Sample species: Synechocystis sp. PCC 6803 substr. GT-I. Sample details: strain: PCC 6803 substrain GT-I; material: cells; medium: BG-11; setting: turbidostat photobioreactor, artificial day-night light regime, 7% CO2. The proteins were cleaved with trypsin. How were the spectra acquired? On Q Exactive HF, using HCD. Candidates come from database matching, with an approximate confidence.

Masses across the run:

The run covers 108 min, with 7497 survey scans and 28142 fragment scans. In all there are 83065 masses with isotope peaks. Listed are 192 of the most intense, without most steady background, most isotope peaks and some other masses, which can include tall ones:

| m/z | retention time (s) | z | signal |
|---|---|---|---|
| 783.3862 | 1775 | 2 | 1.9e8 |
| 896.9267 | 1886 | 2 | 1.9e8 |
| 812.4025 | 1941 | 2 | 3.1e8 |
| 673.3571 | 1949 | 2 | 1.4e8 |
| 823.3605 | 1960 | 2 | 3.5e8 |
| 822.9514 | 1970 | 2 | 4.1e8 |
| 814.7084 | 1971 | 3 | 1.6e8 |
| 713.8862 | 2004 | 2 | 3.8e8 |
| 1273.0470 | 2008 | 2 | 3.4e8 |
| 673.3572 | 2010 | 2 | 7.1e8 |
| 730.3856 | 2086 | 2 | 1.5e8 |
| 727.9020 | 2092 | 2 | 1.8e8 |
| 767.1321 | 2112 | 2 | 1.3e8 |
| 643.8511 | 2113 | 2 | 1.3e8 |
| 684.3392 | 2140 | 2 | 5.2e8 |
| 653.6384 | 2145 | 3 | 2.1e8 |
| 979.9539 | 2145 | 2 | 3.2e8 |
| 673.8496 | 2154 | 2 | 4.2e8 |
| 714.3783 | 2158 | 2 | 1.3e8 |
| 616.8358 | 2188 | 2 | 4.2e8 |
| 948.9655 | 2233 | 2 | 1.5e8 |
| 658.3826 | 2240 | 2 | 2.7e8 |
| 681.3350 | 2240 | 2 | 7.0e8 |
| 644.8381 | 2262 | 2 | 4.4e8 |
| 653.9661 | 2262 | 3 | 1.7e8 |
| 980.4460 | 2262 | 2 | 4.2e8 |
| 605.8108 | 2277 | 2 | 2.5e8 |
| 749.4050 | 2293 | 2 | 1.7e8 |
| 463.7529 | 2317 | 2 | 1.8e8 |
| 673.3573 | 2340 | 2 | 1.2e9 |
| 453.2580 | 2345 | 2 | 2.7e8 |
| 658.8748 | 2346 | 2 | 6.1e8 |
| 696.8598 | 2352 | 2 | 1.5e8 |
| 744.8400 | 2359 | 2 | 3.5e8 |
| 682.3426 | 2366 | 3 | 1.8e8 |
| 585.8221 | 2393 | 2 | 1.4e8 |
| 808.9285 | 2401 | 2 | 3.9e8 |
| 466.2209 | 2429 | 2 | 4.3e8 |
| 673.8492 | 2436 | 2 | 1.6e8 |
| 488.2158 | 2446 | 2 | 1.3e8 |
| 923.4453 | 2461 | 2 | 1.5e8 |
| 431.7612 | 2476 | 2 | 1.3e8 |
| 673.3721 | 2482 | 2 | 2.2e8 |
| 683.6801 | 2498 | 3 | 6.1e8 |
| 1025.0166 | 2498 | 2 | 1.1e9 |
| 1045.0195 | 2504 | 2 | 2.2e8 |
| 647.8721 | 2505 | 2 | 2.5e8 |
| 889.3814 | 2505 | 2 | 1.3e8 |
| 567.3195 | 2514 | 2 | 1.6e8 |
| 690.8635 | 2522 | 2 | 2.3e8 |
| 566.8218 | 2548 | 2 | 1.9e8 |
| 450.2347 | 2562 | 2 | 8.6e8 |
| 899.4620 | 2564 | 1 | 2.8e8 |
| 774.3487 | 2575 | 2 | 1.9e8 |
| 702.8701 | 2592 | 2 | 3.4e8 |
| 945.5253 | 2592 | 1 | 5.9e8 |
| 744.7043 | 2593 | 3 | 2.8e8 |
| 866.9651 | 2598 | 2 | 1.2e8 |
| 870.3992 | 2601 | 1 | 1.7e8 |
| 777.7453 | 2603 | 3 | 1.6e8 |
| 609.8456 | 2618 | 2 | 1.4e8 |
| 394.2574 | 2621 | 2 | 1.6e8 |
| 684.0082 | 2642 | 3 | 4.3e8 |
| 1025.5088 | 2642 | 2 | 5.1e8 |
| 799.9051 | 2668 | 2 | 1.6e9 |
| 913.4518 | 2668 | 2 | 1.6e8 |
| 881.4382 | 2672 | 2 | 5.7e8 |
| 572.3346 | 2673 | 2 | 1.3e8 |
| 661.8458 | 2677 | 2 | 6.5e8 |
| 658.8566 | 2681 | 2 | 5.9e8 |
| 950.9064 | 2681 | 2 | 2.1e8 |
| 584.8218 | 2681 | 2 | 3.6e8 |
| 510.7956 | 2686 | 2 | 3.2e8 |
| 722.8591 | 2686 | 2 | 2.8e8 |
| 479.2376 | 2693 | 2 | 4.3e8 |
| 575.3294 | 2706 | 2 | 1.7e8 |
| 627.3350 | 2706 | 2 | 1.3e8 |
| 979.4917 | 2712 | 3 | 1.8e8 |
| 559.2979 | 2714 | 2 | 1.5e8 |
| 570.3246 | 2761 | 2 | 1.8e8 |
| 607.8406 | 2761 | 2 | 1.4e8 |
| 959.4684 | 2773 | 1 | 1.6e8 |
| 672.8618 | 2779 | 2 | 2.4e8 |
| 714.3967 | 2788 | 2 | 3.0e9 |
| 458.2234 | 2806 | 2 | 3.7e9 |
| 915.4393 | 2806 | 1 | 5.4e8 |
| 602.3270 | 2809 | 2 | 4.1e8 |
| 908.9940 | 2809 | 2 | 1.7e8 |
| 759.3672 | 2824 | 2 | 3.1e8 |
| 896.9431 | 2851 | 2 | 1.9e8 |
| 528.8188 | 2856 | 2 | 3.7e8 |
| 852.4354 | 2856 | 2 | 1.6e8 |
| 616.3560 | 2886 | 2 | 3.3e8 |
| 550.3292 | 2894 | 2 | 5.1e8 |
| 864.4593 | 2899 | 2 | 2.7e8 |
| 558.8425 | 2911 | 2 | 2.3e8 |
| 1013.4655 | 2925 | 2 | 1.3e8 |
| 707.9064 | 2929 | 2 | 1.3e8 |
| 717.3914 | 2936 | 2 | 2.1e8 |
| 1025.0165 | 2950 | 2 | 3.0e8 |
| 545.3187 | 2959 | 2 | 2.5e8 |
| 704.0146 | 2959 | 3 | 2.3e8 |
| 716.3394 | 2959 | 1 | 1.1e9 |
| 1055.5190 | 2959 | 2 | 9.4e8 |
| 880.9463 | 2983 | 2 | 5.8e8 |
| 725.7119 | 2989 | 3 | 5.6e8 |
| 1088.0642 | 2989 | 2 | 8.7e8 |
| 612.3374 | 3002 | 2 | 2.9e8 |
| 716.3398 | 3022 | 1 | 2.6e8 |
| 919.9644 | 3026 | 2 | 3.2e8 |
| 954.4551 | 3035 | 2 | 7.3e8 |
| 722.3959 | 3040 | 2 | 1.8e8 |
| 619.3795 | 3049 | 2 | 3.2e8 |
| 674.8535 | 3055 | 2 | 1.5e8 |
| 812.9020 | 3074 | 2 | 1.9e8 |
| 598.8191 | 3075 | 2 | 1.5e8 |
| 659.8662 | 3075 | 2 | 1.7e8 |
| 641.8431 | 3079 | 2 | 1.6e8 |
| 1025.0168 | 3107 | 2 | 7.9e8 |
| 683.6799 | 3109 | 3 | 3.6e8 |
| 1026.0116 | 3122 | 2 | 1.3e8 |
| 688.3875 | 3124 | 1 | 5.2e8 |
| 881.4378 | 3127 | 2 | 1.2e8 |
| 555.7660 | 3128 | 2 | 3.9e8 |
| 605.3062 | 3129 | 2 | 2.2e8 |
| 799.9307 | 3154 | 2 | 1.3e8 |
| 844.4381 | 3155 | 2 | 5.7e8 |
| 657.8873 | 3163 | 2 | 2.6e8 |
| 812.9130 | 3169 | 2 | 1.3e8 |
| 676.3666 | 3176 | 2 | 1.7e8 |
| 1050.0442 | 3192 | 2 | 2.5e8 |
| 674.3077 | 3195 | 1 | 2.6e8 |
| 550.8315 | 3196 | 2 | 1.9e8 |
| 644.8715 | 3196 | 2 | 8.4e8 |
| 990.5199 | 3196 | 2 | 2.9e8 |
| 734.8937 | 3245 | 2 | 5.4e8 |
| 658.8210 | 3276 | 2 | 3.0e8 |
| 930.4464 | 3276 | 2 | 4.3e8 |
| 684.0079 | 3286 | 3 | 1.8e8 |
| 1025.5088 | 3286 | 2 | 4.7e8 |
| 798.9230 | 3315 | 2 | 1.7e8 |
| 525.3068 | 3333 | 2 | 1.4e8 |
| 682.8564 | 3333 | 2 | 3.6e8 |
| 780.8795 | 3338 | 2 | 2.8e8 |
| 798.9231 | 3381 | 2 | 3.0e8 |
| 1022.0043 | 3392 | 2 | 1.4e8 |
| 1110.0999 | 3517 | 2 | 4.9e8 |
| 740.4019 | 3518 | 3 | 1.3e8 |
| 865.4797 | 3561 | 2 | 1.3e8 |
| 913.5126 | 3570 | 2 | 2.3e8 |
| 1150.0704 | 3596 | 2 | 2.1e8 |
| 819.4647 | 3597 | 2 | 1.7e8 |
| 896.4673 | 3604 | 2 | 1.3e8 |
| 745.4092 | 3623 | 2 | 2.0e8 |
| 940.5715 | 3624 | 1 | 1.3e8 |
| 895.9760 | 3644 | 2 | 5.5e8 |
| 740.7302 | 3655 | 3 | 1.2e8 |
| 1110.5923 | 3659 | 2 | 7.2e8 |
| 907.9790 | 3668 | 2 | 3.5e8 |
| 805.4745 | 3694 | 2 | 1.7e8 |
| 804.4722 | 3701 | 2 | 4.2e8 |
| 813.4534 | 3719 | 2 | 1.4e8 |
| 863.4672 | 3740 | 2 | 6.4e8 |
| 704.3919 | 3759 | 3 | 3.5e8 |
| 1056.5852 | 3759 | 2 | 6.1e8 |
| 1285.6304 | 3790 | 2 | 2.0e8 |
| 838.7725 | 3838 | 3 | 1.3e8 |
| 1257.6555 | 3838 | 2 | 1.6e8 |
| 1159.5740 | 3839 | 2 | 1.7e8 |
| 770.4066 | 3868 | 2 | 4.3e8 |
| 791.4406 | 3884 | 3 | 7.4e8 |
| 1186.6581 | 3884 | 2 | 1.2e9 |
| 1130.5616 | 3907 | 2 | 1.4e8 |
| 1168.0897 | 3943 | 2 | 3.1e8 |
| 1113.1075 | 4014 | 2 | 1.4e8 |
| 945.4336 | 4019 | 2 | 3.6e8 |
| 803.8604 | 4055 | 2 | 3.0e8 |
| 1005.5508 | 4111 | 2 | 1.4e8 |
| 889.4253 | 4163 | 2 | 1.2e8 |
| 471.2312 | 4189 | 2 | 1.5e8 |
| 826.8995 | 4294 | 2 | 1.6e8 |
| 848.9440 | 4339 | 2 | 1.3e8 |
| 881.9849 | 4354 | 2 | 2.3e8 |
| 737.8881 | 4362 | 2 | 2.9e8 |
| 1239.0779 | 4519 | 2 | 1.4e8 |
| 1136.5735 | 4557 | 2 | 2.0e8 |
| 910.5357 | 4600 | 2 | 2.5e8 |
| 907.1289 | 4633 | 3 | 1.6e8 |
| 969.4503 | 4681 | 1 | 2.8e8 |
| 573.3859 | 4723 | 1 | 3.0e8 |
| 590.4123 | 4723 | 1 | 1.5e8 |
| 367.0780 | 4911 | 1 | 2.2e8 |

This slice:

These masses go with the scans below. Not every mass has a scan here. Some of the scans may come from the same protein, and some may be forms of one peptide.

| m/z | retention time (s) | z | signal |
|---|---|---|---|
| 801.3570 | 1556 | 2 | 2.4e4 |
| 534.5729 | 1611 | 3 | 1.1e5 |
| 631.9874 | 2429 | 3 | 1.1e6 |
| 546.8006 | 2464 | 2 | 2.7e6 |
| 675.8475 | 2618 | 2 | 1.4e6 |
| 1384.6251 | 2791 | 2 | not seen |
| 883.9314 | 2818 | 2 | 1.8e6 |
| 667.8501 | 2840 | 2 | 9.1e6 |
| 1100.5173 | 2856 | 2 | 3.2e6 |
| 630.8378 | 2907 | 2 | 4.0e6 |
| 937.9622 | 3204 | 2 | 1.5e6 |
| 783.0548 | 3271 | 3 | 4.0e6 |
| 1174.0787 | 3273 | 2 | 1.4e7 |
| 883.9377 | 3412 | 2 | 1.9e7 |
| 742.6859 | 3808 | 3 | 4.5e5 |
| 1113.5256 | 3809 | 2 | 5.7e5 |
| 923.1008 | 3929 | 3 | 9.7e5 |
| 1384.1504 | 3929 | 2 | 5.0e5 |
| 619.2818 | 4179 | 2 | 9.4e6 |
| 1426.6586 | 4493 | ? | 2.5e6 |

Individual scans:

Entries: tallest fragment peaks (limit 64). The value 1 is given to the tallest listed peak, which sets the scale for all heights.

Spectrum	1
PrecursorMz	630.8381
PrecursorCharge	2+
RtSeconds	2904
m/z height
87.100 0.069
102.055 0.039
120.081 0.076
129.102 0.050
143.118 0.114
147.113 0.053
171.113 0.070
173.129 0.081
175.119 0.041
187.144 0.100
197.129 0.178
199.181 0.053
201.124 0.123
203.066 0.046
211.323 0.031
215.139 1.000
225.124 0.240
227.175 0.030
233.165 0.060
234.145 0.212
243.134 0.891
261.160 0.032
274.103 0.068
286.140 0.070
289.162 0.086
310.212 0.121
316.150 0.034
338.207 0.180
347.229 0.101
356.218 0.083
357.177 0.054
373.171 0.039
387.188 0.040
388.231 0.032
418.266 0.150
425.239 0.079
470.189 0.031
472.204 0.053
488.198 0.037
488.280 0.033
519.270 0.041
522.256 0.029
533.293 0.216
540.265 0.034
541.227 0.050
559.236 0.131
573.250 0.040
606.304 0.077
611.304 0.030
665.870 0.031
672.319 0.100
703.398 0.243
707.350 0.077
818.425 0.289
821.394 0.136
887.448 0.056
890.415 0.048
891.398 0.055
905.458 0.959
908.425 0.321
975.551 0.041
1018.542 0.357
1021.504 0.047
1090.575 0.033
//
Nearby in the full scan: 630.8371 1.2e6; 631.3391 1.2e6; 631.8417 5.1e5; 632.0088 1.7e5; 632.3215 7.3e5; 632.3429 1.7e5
Peptide: ELISN[+0.9840]AVDAISK
How sure: secure
Marked peaks: y(1) (147.11), y(2) (234.15), y(3) (347.23), y(4) (418.27), y(5) (533.29), y(7) (703.40), y(8) (818.43), y(9) (905.46), y(10) (1018.54), b(2) (243.13), b(3) (356.22), y(1)-H2O (129.10), y(9)-H2O (887.45), b(2)-H2O (225.12), b(3)-H2O (338.21), b(4)-H2O (425.24), b(5)-H2O (540.27), b(6)-H2O (611.30), a(1) (102.06), a(2) (215.14), internal AV-CO (143.12), internal AV (171.11), internal IS-CO (173.13), internal LI-CO (199.18), internal IS (201.12), internal SN[+0.9840] (203.07), internal LI (227.18), internal SN[+0.9840]A (274.10), internal N[+0.9840]AV (286.14), internal ISN[+0.9840] (316.15), internal AVDA (357.18), internal SN[+0.9840]AV (373.17), internal ISN[+0.9840]A (387.19)

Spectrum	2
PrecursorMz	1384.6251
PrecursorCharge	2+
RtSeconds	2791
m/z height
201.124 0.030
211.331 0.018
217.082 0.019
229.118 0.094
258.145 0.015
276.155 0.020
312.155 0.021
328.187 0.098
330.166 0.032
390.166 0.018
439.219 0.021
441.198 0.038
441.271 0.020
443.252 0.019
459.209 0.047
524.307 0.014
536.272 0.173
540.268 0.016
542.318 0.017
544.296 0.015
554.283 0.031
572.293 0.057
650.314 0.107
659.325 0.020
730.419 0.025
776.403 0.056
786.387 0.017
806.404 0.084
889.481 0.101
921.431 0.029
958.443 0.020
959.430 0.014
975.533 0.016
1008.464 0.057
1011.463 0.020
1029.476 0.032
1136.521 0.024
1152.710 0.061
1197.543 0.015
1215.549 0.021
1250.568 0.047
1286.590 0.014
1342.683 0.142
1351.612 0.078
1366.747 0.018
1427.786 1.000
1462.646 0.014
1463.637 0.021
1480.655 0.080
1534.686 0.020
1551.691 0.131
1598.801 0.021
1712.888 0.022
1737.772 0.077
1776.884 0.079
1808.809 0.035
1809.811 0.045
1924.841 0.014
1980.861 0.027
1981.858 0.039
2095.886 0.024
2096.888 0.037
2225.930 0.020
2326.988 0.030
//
Peptide: VEVLTEDGDAWAETNQSDGVNPYEK via the M+2 peak
How sure: secure
Marked peaks: y(2) (276.16), y(3) (439.22), y(4) (536.27), y(5) (650.31), y(7) (806.40), y(8) (921.43), y(9) (1008.46), y(10) (1136.52), y(11) (1250.57), y(12) (1351.61), y(13) (1480.66), y(14) (1551.69), y(15) (1737.77), y(16) (1808.81), y(18) (1980.86), y(19) (2095.89), b(2) (229.12), b(3) (328.19), b(4) (441.27), b(5) (542.32), b(7) (786.39), b(9) (958.44), b(10) (1029.48), b(11) (1215.55), b(12) (1286.59), y(2)-H2O (258.15), y(13)-H2O (1462.65), y(13)-NH3 (1463.64), b(5)-H2O (524.31), b(10)-H2O (1011.46), b(11)-H2O (1197.54), a(2) (201.12), internal PYE (390.17), internal EVLT (443.25), internal LTED (459.21), y(16) M+1 (1809.81), y(18) M+1 (1981.86), y(19) M+1 (2096.89)

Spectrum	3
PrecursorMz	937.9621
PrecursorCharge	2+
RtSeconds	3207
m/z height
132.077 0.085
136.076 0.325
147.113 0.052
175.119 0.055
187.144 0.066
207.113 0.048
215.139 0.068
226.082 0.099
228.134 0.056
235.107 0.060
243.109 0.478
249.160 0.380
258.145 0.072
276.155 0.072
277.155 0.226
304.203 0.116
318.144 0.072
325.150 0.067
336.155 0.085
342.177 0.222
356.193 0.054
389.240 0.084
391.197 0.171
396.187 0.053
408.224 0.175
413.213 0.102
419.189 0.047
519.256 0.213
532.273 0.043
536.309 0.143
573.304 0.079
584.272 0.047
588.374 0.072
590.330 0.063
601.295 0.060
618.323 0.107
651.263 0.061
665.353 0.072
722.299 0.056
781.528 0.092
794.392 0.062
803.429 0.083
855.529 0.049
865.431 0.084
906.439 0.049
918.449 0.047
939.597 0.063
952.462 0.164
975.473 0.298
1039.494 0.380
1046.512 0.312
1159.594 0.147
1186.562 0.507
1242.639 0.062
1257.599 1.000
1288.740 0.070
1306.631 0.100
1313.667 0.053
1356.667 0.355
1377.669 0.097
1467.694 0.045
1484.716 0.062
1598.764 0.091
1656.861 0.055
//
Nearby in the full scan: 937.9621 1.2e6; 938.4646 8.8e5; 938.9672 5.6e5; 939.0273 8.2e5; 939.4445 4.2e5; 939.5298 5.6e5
Peptide: YINQVAFSSAEEFIEK
How sure: secure
Marked peaks: y(1) (147.11), y(2) (276.16), y(3) (389.24), y(4) (536.31), y(5) (665.35), y(6) (794.39), y(7) (865.43), y(8) (952.46), y(9) (1039.49), y(10) (1186.56), y(11) (1257.60), y(12) (1356.67), y(13) (1484.72), y(14) (1598.76), b(2) (277.16), b(3) (391.20), b(4) (519.26), b(5) (618.32), y(2)-H2O (258.15), y(13)-NH3 (1467.69), b(5)-NH3 (601.30), b(8)-NH3 (906.44), a(2) (249.16), a(5) (590.33), internal FS-CO (207.11), internal IN (228.13), internal FS (235.11), internal NQ (243.11), internal NQV (342.18), internal INQ (356.19), internal NQVA (413.21), imm. Y (136.08)

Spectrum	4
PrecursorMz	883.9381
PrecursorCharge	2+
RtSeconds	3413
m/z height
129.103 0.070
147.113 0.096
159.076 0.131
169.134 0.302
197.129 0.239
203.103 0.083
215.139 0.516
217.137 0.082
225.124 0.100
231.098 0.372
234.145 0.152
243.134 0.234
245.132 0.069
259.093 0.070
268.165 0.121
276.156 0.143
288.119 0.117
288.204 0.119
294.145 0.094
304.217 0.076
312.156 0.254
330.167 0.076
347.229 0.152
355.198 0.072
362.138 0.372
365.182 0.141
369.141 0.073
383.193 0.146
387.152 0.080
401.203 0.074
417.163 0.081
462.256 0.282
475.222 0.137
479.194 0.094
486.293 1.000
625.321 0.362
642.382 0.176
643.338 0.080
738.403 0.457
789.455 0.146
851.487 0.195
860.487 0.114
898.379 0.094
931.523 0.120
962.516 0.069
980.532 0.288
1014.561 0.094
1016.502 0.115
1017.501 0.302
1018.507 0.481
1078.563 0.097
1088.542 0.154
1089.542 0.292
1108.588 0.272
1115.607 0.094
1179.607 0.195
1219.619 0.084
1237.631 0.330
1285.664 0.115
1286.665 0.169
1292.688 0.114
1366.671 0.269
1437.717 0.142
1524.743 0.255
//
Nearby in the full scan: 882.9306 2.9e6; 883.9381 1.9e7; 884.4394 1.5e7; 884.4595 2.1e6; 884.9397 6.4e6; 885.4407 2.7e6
Peptide: ELSAEEQEILYDLSK
How sure: secure
Marked peaks: y(1) (147.11), y(2) (234.15), y(3) (347.23), y(4) (462.26), y(5) (625.32), y(6) (738.40), y(7) (851.49), y(8) (980.53), y(9) (1108.59), y(10) (1237.63), y(11) (1366.67), y(12) (1437.72), y(13) (1524.74), b(2) (243.13), b(3) (330.17), b(4) (401.20), y(1)-H2O (129.10), y(8)-H2O (962.52), y(10)-H2O (1219.62), b(2)-H2O (225.12), b(3)-H2O (312.16), b(4)-H2O (383.19), b(8)-H2O (898.38), a(2) (215.14), internal SA (159.08), internal EE-CO (231.10), internal EE (259.09), internal SAE (288.12), internal EEQ-H2O (369.14), internal EEQ (387.15), internal SAEE (417.16)

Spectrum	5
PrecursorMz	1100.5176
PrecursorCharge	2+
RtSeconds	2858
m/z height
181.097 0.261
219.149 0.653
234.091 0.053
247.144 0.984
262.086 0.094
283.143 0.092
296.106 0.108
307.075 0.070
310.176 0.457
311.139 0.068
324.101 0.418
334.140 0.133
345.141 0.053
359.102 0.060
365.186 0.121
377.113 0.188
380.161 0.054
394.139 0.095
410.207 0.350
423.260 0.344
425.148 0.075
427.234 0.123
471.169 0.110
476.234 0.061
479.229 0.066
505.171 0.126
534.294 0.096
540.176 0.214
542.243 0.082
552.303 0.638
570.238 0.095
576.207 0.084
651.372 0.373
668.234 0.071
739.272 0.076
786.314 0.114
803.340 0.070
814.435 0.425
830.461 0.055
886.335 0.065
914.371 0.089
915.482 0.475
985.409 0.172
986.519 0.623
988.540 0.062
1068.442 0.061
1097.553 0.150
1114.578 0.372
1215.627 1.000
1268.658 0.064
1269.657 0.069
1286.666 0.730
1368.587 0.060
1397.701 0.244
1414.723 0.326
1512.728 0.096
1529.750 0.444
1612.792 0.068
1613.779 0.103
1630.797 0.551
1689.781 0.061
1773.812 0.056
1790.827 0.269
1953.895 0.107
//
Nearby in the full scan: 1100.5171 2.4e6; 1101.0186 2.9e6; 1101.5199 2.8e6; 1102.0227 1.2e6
Peptide: VFYC[+57.0215]TDQATQATYVELYK
How sure: secure
Marked peaks: y(2) (310.18), y(3) (423.26), y(4) (552.30), y(5) (651.37), y(6) (814.44), y(7) (915.48), y(8) (986.52), y(9) (1114.58), y(10) (1215.63), y(11) (1286.67), y(12) (1414.72), y(13) (1529.75), y(14) (1630.80), y(15) (1790.83), y(16) (1953.90), b(2) (247.14), b(3) (410.21), b(4) (570.24), b(6) (786.31), b(7) (914.37), b(8) (985.41), y(4)-H2O (534.29), y(9)-NH3 (1097.55), y(11)-H2O (1268.66), y(12)-NH3 (1397.70), y(13)-NH3 (1512.73), y(14)-H2O (1612.79), y(14)-NH3 (1613.78), y(15)-NH3 (1773.81), b(9)-H2O (1068.44), b(12)-H2O (1368.59), a(2) (219.15), a(4) (542.24), internal C[+57.0215]T-CO (234.09), internal C[+57.0215]T (262.09), internal FY-CO (283.14), internal YC[+57.0215]-CO (296.11), internal FY (311.14), internal YC[+57.0215] (324.10), internal TDQ (345.14), internal C[+57.0215]TD-H2O (359.10), internal C[+57.0215]TD (377.11), internal YC[+57.0215]T (425.15), internal FYC[+57.0215] (471.17), internal C[+57.0215]TDQ (505.17), internal YC[+57.0215]TD (540.18), y(11)-H2O M+1 (1269.66)

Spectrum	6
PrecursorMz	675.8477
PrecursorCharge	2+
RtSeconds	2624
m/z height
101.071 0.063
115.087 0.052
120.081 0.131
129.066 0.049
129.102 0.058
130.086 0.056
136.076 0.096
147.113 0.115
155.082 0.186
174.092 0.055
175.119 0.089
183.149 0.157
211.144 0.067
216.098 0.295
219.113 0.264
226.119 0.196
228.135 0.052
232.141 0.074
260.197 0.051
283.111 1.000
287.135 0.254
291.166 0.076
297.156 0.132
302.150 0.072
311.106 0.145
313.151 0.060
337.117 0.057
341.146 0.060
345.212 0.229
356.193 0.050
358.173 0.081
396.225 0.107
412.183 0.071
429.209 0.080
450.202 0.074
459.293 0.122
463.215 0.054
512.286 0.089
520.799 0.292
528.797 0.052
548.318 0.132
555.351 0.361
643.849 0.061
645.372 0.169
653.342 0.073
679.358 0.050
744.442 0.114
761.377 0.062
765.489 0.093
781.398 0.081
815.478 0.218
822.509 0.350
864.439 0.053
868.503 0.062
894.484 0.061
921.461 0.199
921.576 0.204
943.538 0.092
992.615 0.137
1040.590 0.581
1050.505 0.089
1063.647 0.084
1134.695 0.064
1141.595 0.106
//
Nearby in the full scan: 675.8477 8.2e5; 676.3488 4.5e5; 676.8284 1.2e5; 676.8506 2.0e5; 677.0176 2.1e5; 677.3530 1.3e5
Peptide: M[+15.9949]YPQAVWAQIK
How sure: secure
Marked peaks: y(1) (147.11), y(2) (260.20), y(4) (459.29), y(5) (645.37), y(6) (744.44), y(7) (815.48), y(8) (943.54), y(9) (1040.59), y(9)^2+ (520.80), b(2) (311.11), y(1)-H2O (129.10), y(1)-NH3 (130.09), y(9)-NH3^2+ (512.29), a(2) (283.11), p-CH4SO^2+ (643.85), internal PQA (297.16), internal PQAV (396.23), internal PQAVWA (653.34), imm. Q (101.07), imm. Y (136.08)

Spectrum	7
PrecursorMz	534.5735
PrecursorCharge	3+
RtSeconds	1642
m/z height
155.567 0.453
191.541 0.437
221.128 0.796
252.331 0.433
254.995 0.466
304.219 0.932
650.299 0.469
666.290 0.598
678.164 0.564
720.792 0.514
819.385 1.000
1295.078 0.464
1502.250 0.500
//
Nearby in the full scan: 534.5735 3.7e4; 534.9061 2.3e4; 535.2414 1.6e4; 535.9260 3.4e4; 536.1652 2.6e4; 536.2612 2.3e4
Peptide: YQGQMQSLSEQM[+15.9949]R
How sure: uncertain
Other contenders: YQGQM[+15.9949]QSLSEQMR (outside chance)
Marked peaks for the leading candidate: y(5) (666.29)

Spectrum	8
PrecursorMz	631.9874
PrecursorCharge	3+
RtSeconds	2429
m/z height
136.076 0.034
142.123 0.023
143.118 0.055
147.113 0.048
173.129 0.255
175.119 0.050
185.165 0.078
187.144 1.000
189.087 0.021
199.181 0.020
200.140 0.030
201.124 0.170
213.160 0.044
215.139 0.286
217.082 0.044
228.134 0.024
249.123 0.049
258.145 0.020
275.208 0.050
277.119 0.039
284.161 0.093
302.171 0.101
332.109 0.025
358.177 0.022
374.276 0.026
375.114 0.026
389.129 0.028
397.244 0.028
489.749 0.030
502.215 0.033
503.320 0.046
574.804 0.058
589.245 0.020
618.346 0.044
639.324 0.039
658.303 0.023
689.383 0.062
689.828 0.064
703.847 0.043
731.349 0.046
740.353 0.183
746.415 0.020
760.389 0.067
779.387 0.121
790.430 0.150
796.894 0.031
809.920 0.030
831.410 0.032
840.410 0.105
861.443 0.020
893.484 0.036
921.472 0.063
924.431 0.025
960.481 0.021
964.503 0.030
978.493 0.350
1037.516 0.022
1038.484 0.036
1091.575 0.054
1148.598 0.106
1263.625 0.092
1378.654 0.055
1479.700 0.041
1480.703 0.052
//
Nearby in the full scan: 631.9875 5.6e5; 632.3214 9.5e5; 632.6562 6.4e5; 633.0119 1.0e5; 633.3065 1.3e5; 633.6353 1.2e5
Peptide: TLSITDN[+0.9840]GIGMTADEVKK
How sure: secure
Marked peaks: y(1) (147.11), y(2) (275.21), y(3) (374.28), y(4) (503.32), y(5) (618.35), y(6) (689.38), y(7) (790.43), y(8) (921.47), y(9) (978.49), y(9)^2+ (489.75), y(10) (1091.58), y(11) (1148.60), y(11)^2+ (574.80), y(12) (1263.63), y(13) (1378.65), y(13)^2+ (689.83), y(14) (1479.70), y(14)^2+ (740.35), y(15)^2+ (796.89), y(16)^2+ (840.41), b(2) (215.14), b(3) (302.17), y(9)-H2O (960.48), y(14)-H2O^2+ (731.35), y(16)-H2O^2+ (831.41), b(3)-H2O (284.16), b(4)-H2O (397.24), a(2) (187.14), internal LS-CO (173.13), internal TD-CO (189.09), internal LS (201.12), internal TD (217.08), internal GIG (228.13), internal TDN[+0.9840] (332.11), internal TDN[+0.9840]G (389.13), y(14) M+1 (1480.70)

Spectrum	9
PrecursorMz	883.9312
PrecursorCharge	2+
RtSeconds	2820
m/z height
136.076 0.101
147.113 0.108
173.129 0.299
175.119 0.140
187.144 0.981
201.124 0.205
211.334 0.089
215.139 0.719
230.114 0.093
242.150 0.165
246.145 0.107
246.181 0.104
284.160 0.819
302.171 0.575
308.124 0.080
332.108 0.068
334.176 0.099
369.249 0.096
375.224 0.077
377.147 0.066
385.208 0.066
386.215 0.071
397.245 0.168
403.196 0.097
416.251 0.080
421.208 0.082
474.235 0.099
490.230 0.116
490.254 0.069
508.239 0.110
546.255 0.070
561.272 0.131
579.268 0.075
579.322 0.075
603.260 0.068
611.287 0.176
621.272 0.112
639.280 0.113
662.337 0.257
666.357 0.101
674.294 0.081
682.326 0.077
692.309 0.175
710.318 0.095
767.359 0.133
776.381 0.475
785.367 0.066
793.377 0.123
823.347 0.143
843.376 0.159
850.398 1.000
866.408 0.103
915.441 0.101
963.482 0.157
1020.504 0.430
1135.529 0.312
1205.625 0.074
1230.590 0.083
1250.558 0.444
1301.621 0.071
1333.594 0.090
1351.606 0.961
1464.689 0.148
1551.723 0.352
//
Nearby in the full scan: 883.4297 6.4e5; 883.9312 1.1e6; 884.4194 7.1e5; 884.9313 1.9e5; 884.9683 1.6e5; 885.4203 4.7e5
Peptide: TLSITDN[+0.9840]GIGMTADEVK via the M+1 peak
How sure: probable
Marked peaks: y(1) (147.11), y(2) (246.18), y(3) (375.22), y(4) (490.25), y(6) (662.34), y(7) (793.38), y(8) (850.40), y(9) (963.48), y(10) (1020.50), y(11) (1135.53), y(12) (1250.56), y(13) (1351.61), y(14) (1464.69), y(15) (1551.72), b(2) (215.14), b(3) (302.17), y(13)-H2O (1333.59), y(15)-H2O^2+ (767.36), b(3)-H2O (284.16), b(4)-H2O (397.25), b(8)-H2O (785.37), a(2) (187.14), internal LS-CO (173.13), internal LS (201.12), internal TDN[+0.9840] (332.11)

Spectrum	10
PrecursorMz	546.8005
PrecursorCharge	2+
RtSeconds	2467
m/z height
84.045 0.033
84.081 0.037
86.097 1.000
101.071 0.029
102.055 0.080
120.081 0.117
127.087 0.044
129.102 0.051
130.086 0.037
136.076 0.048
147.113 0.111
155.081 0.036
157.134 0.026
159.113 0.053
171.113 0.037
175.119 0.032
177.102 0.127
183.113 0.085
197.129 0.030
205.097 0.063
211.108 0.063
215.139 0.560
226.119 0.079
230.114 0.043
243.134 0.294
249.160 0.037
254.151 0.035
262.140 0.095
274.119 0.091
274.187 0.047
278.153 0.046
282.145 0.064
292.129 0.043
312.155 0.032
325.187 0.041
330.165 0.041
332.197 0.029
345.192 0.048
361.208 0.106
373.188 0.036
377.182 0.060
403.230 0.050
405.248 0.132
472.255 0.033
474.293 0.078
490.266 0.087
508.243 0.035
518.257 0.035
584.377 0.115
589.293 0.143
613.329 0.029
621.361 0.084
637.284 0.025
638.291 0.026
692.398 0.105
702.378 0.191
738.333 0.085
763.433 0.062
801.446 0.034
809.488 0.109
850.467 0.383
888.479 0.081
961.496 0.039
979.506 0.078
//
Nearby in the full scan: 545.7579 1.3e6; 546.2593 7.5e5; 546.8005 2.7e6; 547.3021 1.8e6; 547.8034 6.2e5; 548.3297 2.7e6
Peptide: LESAAFLVDK
How sure: secure
Marked peaks: y(1) (147.11), y(2) (262.14), y(3) (361.21), y(4) (474.29), y(5) (621.36), y(6) (692.40), y(7) (763.43), y(8) (850.47), y(9) (979.51), b(2) (243.13), b(3) (330.17), y(1)-H2O (129.10), y(1)-NH3 (130.09), y(9)-H2O (961.50), b(3)-H2O (312.16), a(2) (215.14), internal SAA (230.11), internal AFL (332.20), internal SAAF (377.18), imm. E-H2O (84.05), imm. K-NH3 (84.08), imm. L/I (86.10), imm. E (102.06), imm. F (120.08)
Probable co-eluting peptide: GFSVIADEVR/2 at m/z 546.79, with y(1) (175.12), b(2) (205.10), y(2) (274.19), b(3) (292.13), y(3) (403.23), y(4) (518.26), y(5) (589.29), y(6) (702.38), y(7) (801.45), y(8) (888.48)

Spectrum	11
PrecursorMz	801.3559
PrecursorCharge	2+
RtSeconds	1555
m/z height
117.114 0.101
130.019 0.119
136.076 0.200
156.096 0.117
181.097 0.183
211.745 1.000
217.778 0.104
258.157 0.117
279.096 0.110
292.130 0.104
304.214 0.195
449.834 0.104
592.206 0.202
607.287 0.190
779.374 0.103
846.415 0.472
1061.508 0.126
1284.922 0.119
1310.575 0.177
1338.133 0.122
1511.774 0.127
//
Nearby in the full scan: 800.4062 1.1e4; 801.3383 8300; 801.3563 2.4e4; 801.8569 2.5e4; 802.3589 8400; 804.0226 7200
Peptide: YQGQMQSLSEQM[+15.9949]R
How sure: uncertain
Other contenders: YQGQM[+15.9949]QSLSEQMR (outside chance)
Marked peaks for the leading candidate: y(6) (779.37), y(11) (1310.58), b(2) (292.13), y(2)-CH4SO (258.16), y(9)-CH4SO (1061.51), imm. Y (136.08)

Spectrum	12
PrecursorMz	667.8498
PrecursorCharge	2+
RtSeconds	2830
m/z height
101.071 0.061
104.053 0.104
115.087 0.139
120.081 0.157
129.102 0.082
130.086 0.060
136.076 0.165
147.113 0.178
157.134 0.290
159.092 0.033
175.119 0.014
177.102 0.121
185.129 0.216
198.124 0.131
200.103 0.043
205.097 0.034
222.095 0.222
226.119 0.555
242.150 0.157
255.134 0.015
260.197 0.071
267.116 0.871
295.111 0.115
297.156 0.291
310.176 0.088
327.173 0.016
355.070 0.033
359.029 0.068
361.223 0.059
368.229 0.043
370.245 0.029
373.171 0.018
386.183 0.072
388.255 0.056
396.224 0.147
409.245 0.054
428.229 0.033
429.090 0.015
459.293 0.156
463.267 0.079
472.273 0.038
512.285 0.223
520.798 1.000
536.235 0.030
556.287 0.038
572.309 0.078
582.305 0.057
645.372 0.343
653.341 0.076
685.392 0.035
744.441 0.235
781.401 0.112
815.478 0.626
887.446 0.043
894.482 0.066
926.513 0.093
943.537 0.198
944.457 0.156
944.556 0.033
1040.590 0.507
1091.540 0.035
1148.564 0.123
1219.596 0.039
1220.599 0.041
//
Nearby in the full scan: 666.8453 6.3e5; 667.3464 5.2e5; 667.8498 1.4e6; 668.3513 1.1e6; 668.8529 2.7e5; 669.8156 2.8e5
Relative to scan 6, the neutral mass is about 16.00 Da lighter. Recurring here: that scan's y(2), y(4), y(5), y(6), y(7), y(8), y(9) and y(9)^2+. Moved by the same mass: that scan's b(2) to 295.11.
Peptide: MYPQAVWAQIK
How sure: secure
Marked peaks: y(1) (147.11), y(2) (260.20), y(3) (388.26), y(4) (459.29), y(5) (645.37), y(6) (744.44), y(7) (815.48), y(8) (943.54), y(8)^2+ (472.27), y(9) (1040.59), y(9)^2+ (520.80), b(2) (295.11), y(1)-H2O (129.10), y(1)-NH3 (130.09), y(3)-H2O (370.25), y(8)-NH3 (926.51), y(9)-NH3^2+ (512.29), a(2) (267.12), internal PQ-CO (198.12), internal QA (200.10), internal PQ (226.12), internal QI (242.15), internal PQA (297.16), internal WAQ (386.18), internal PQAV (396.22), internal AVWA (428.23), internal PQAVW (582.31), internal PQAVWA (653.34), imm. Q (101.07), imm. M (104.05), imm. Y (136.08), imm. W (159.09)

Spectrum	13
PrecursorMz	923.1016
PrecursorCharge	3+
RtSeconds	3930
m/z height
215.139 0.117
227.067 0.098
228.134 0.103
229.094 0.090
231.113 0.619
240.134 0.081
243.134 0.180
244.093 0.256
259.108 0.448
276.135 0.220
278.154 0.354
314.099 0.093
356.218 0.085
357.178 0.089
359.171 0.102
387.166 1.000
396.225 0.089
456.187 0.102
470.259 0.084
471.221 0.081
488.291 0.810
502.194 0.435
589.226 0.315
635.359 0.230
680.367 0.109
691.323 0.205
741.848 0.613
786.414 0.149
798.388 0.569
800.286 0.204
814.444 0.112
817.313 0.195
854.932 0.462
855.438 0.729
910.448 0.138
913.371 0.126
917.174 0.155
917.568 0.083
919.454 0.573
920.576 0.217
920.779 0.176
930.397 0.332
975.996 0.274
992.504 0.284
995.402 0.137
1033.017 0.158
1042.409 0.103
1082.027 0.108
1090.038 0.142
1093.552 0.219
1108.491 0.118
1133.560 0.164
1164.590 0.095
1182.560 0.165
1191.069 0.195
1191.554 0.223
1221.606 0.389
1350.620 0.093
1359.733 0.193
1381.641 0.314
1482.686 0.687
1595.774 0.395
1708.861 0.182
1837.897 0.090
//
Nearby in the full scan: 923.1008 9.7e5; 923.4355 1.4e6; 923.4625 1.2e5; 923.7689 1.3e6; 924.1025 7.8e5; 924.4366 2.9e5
Peptide: [-17.0265]-QFQDSNNLEIITC[+57.0215]GATHGYFPLMK
How sure: secure
Marked peaks: y(2) (278.15), y(4) (488.29), y(5) (635.36), y(7) (855.44), y(8) (992.50), y(9) (1093.55), y(10) (1164.59), y(11) (1221.61), y(12) (1381.64), y(12)^2+ (691.32), y(13) (1482.69), y(13)^2+ (741.85), y(14) (1595.77), y(14)^2+ (798.39), y(15) (1708.86), y(15)^2+ (854.93), y(16) (1837.90), y(16)^2+ (919.45), y(17)^2+ (976.00), y(18)^2+ (1033.02), y(19)^2+ (1090.04), y(20)^2+ (1133.56), y(21)^2+ (1191.07), b(2) (259.11), b(3) (387.17), b(4) (502.19), b(5) (589.23), b(7) (817.31), b(8) (930.40), y(16)-H2O^2+ (910.45), y(21)-NH3^2+ (1182.56), b(7)-NH3 (800.29), b(8)-NH3 (913.37), b(9)-NH3 (1042.41), a(2) (231.11), a(3) (359.17), internal IT (215.14), internal NL (228.13), internal NN (229.09), internal LE (243.13), internal QD (244.09), internal FQ (276.14), internal LEI (356.22), internal NLE (357.18), internal NLEI (470.26), internal NNLE (471.22)

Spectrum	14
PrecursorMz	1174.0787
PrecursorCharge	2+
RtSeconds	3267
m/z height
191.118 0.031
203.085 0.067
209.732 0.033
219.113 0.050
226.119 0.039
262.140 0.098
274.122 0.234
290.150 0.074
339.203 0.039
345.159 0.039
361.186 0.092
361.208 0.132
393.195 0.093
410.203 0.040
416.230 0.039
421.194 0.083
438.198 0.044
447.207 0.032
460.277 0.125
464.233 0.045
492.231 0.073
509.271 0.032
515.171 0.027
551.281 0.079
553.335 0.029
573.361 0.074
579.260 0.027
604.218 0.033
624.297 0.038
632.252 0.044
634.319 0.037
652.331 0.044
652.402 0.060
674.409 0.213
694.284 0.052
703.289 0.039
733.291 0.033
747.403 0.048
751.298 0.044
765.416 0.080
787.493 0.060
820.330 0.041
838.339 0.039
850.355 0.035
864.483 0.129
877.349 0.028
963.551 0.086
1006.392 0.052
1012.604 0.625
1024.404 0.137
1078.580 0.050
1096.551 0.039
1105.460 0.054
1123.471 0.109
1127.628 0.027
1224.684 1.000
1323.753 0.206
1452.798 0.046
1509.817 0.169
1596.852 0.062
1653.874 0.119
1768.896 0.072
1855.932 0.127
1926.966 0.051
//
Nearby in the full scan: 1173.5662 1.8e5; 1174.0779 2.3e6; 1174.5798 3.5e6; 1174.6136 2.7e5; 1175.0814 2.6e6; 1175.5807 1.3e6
Peptide: MAAFASDGSGEVPDPQITLVVDK
How sure: secure
Marked peaks: y(2) (262.14), y(3) (361.21), y(4) (460.28), y(5) (573.36), y(6) (674.41), y(7) (787.49), y(9) (1012.60), y(10) (1127.63), y(11) (1224.68), y(12) (1323.75), y(13) (1452.80), y(14) (1509.82), y(15) (1596.85), y(16) (1653.87), y(17) (1768.90), y(18) (1855.93), y(19) (1926.97), b(2) (203.09), b(3) (274.12), b(4) (421.19), b(5) (492.23), b(6) (579.26), b(7) (694.28), b(9) (838.34), b(11) (1024.40), b(12) (1123.47), b(8)-H2O (733.29), b(9)-H2O (820.33), b(10)-H2O (877.35), b(11)-H2O (1006.39), b(12)-H2O (1105.46), a(4) (393.20), a(5) (464.23), internal AF-CO (191.12), internal AF (219.11), internal PQ (226.12), internal AAF (290.15), internal PQI (339.20), internal AAFA (361.19), internal PDPQ (438.20), internal PDPQI (551.28), internal PQITL (553.34), internal PDPQIT (652.33), internal PQITLV (652.40)

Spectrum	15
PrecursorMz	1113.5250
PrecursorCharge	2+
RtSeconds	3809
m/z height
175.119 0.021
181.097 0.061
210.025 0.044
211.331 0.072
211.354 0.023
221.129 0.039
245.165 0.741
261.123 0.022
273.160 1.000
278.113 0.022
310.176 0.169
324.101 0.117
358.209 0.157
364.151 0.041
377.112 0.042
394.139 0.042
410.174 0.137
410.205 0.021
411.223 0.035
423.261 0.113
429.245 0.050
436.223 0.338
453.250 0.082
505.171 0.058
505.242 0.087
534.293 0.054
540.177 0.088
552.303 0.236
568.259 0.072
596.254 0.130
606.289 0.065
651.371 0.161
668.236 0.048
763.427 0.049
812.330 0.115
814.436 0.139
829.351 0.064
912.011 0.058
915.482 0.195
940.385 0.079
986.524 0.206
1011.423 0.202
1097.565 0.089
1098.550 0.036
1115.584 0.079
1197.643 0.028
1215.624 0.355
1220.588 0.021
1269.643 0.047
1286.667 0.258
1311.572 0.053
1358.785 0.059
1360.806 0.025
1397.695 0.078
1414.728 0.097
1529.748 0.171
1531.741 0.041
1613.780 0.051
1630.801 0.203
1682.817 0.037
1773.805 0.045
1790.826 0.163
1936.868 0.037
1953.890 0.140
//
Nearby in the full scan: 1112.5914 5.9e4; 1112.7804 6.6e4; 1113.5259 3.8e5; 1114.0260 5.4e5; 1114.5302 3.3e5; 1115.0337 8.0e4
Relative to scan 5, this peptide measures about 26.01 Da heavier. The peaks in common include that scan's y(8), y(10), y(11), y(12), y(13), y(14), y(15) and y(16). Moved by the same mass: that scan's b(2) to 273.16, b(3) to 436.22, b(4) to 596.25, b(6) to 812.33, b(7) to 940.39.
Peptide: [+26.0157]-VFYC[+57.0215]TDQATQATYVELYK
How sure: probable
Marked peaks: y(2) (310.18), y(3) (423.26), y(4) (552.30), y(5) (651.37), y(6) (814.44), y(7) (915.48), y(8) (986.52), y(10) (1215.62), y(11) (1286.67), y(12) (1414.73), y(13) (1529.75), y(14) (1630.80), y(15) (1790.83), y(16) (1953.89), b(2) (273.16), b(3) (436.22), b(4) (596.25), b(6) (812.33), b(7) (940.39), b(8) (1011.42), b(11) (1311.57), y(4)-H2O (534.29), y(11)-NH3 (1269.64), y(12)-NH3 (1397.70), y(14)-NH3 (1613.78), y(15)-NH3 (1773.81), y(16)-NH3 (1936.87), a(2) (245.17), a(4) (568.26), internal YC[+57.0215] (324.10), internal C[+57.0215]TD (377.11), internal C[+57.0215]TDQ (505.17), internal YC[+57.0215]TD (540.18)

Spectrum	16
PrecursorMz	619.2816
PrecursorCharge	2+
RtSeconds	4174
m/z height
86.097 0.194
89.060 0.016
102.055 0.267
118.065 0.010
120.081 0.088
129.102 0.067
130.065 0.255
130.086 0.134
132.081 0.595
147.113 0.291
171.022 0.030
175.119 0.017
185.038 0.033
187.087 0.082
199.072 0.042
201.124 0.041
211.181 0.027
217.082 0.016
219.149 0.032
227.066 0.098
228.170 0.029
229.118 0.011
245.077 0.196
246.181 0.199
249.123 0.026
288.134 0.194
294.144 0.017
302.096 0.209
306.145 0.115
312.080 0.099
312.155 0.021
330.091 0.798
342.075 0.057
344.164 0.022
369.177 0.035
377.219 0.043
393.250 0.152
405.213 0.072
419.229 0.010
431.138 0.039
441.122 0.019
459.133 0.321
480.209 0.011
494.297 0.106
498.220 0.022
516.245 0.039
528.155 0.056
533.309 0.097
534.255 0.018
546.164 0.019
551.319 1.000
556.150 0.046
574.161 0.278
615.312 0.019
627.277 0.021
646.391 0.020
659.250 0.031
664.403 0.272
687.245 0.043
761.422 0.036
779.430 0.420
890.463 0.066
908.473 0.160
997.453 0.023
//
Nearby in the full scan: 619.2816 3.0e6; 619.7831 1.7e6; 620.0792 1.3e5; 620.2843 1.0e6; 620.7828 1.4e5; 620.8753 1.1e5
Peptide: C[+39.9949]WEDIGTFVK
How sure: favoured
Marked peaks: y(1) (147.11), y(2) (246.18), y(3) (393.25), y(4) (494.30), y(5) (551.32), y(6) (664.40), y(7) (779.43), y(8) (908.47), b(2) (330.09), b(3) (459.13), b(4) (574.16), b(5) (687.25), y(1)-H2O (129.10), y(1)-NH3 (130.09), y(2)-H2O (228.17), y(5)-H2O (533.31), y(6)-H2O (646.39), y(7)-H2O (761.42), y(8)-H2O (890.46), b(2)-H2O (312.08), b(3)-H2O (441.12), b(4)-H2O (556.15), a(2) (302.10), a(3) (431.14), a(4) (546.16), a(5) (659.25), internal DI-CO (201.12), internal ED-CO (217.08), internal ED-H2O (227.07), internal DI (229.12), internal ED (245.08), internal TF (249.12), internal GTF-H2O (288.13), internal GTF (306.15), internal GTFV (405.21), internal IGTF (419.23), imm. L/I (86.10), imm. E (102.06), imm. F (120.08)

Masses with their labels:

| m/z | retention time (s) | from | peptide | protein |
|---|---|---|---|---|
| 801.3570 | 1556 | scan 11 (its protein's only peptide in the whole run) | YQGQMQSLSEQM[+15.9949]R (uncertain) | Sll0858 protein (P73742), if the peptide is right (rests on one peptide) |
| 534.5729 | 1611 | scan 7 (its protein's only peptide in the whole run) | YQGQMQSLSEQM[+15.9949]R (only a guess) | Sll0858 protein (P73742), if the peptide is right (rests on one peptide) |
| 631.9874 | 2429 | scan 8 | TLSITDN[+0.9840]GIGMTADEVKK | htpG |
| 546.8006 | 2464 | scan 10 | LESAAFLVDK | Sll1308 protein (P73591) |
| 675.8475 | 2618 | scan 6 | M[+15.9949]YPQAVWAQIK | Sll0735 protein (P74630) |
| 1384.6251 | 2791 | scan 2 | VEVLTEDGDAWAETNQSDGVNPYEK via the M+2 peak | htpG |
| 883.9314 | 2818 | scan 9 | TLSITDN[+0.9840]GIGMTADEVK via the M+1 peak | htpG |
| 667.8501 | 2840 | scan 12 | MYPQAVWAQIK | Sll0735 protein (P74630) |
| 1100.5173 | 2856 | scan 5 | VFYC[+57.0215]TDQATQATYVELYK | htpG |
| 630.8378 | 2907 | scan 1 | ELISN[+0.9840]AVDAISK | htpG |
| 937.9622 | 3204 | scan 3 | YINQVAFSSAEEFIEK | htpG |
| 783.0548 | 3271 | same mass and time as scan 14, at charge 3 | MAAFASDGSGEVPDPQITLVVDK | htpG |
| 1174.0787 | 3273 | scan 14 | MAAFASDGSGEVPDPQITLVVDK | htpG |
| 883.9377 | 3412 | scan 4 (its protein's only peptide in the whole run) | ELSAEEQEILYDLSK | Slr1143 protein (P73272) (rests on one peptide) |
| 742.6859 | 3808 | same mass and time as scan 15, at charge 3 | [+26.0157]-VFYC[+57.0215]TDQATQATYVELYK | htpG |
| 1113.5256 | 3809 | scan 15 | [+26.0157]-VFYC[+57.0215]TDQATQATYVELYK | htpG |
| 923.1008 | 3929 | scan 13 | [-17.0265]-QFQDSNNLEIITC[+57.0215]GATHGYFPLMK | Sll0735 protein (P74630) |
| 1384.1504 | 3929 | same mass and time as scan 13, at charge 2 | [-17.0265]-QFQDSNNLEIITC[+57.0215]GATHGYFPLMK | Sll0735 protein (P74630) |
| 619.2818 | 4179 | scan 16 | C[+39.9949]WEDIGTFVK (uncertain) | htpG, if the peptide is right |
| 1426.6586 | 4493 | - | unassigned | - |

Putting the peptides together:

- Scans 1, 2, 3, 5, 8, 9, 14 and 15: 7 peptides of Heat shock protein (htpG, P74702). These scans cover residues 34-45, 48-70, 74-107, 397-421 and 442-459 of its 658 residues. Scan 16 may belong here too.
- Scans 6, 12 and 13: 2 peptides of Sll0735 protein (sll0735, P74630). These scans cover residues 134-168 of its 529 residues.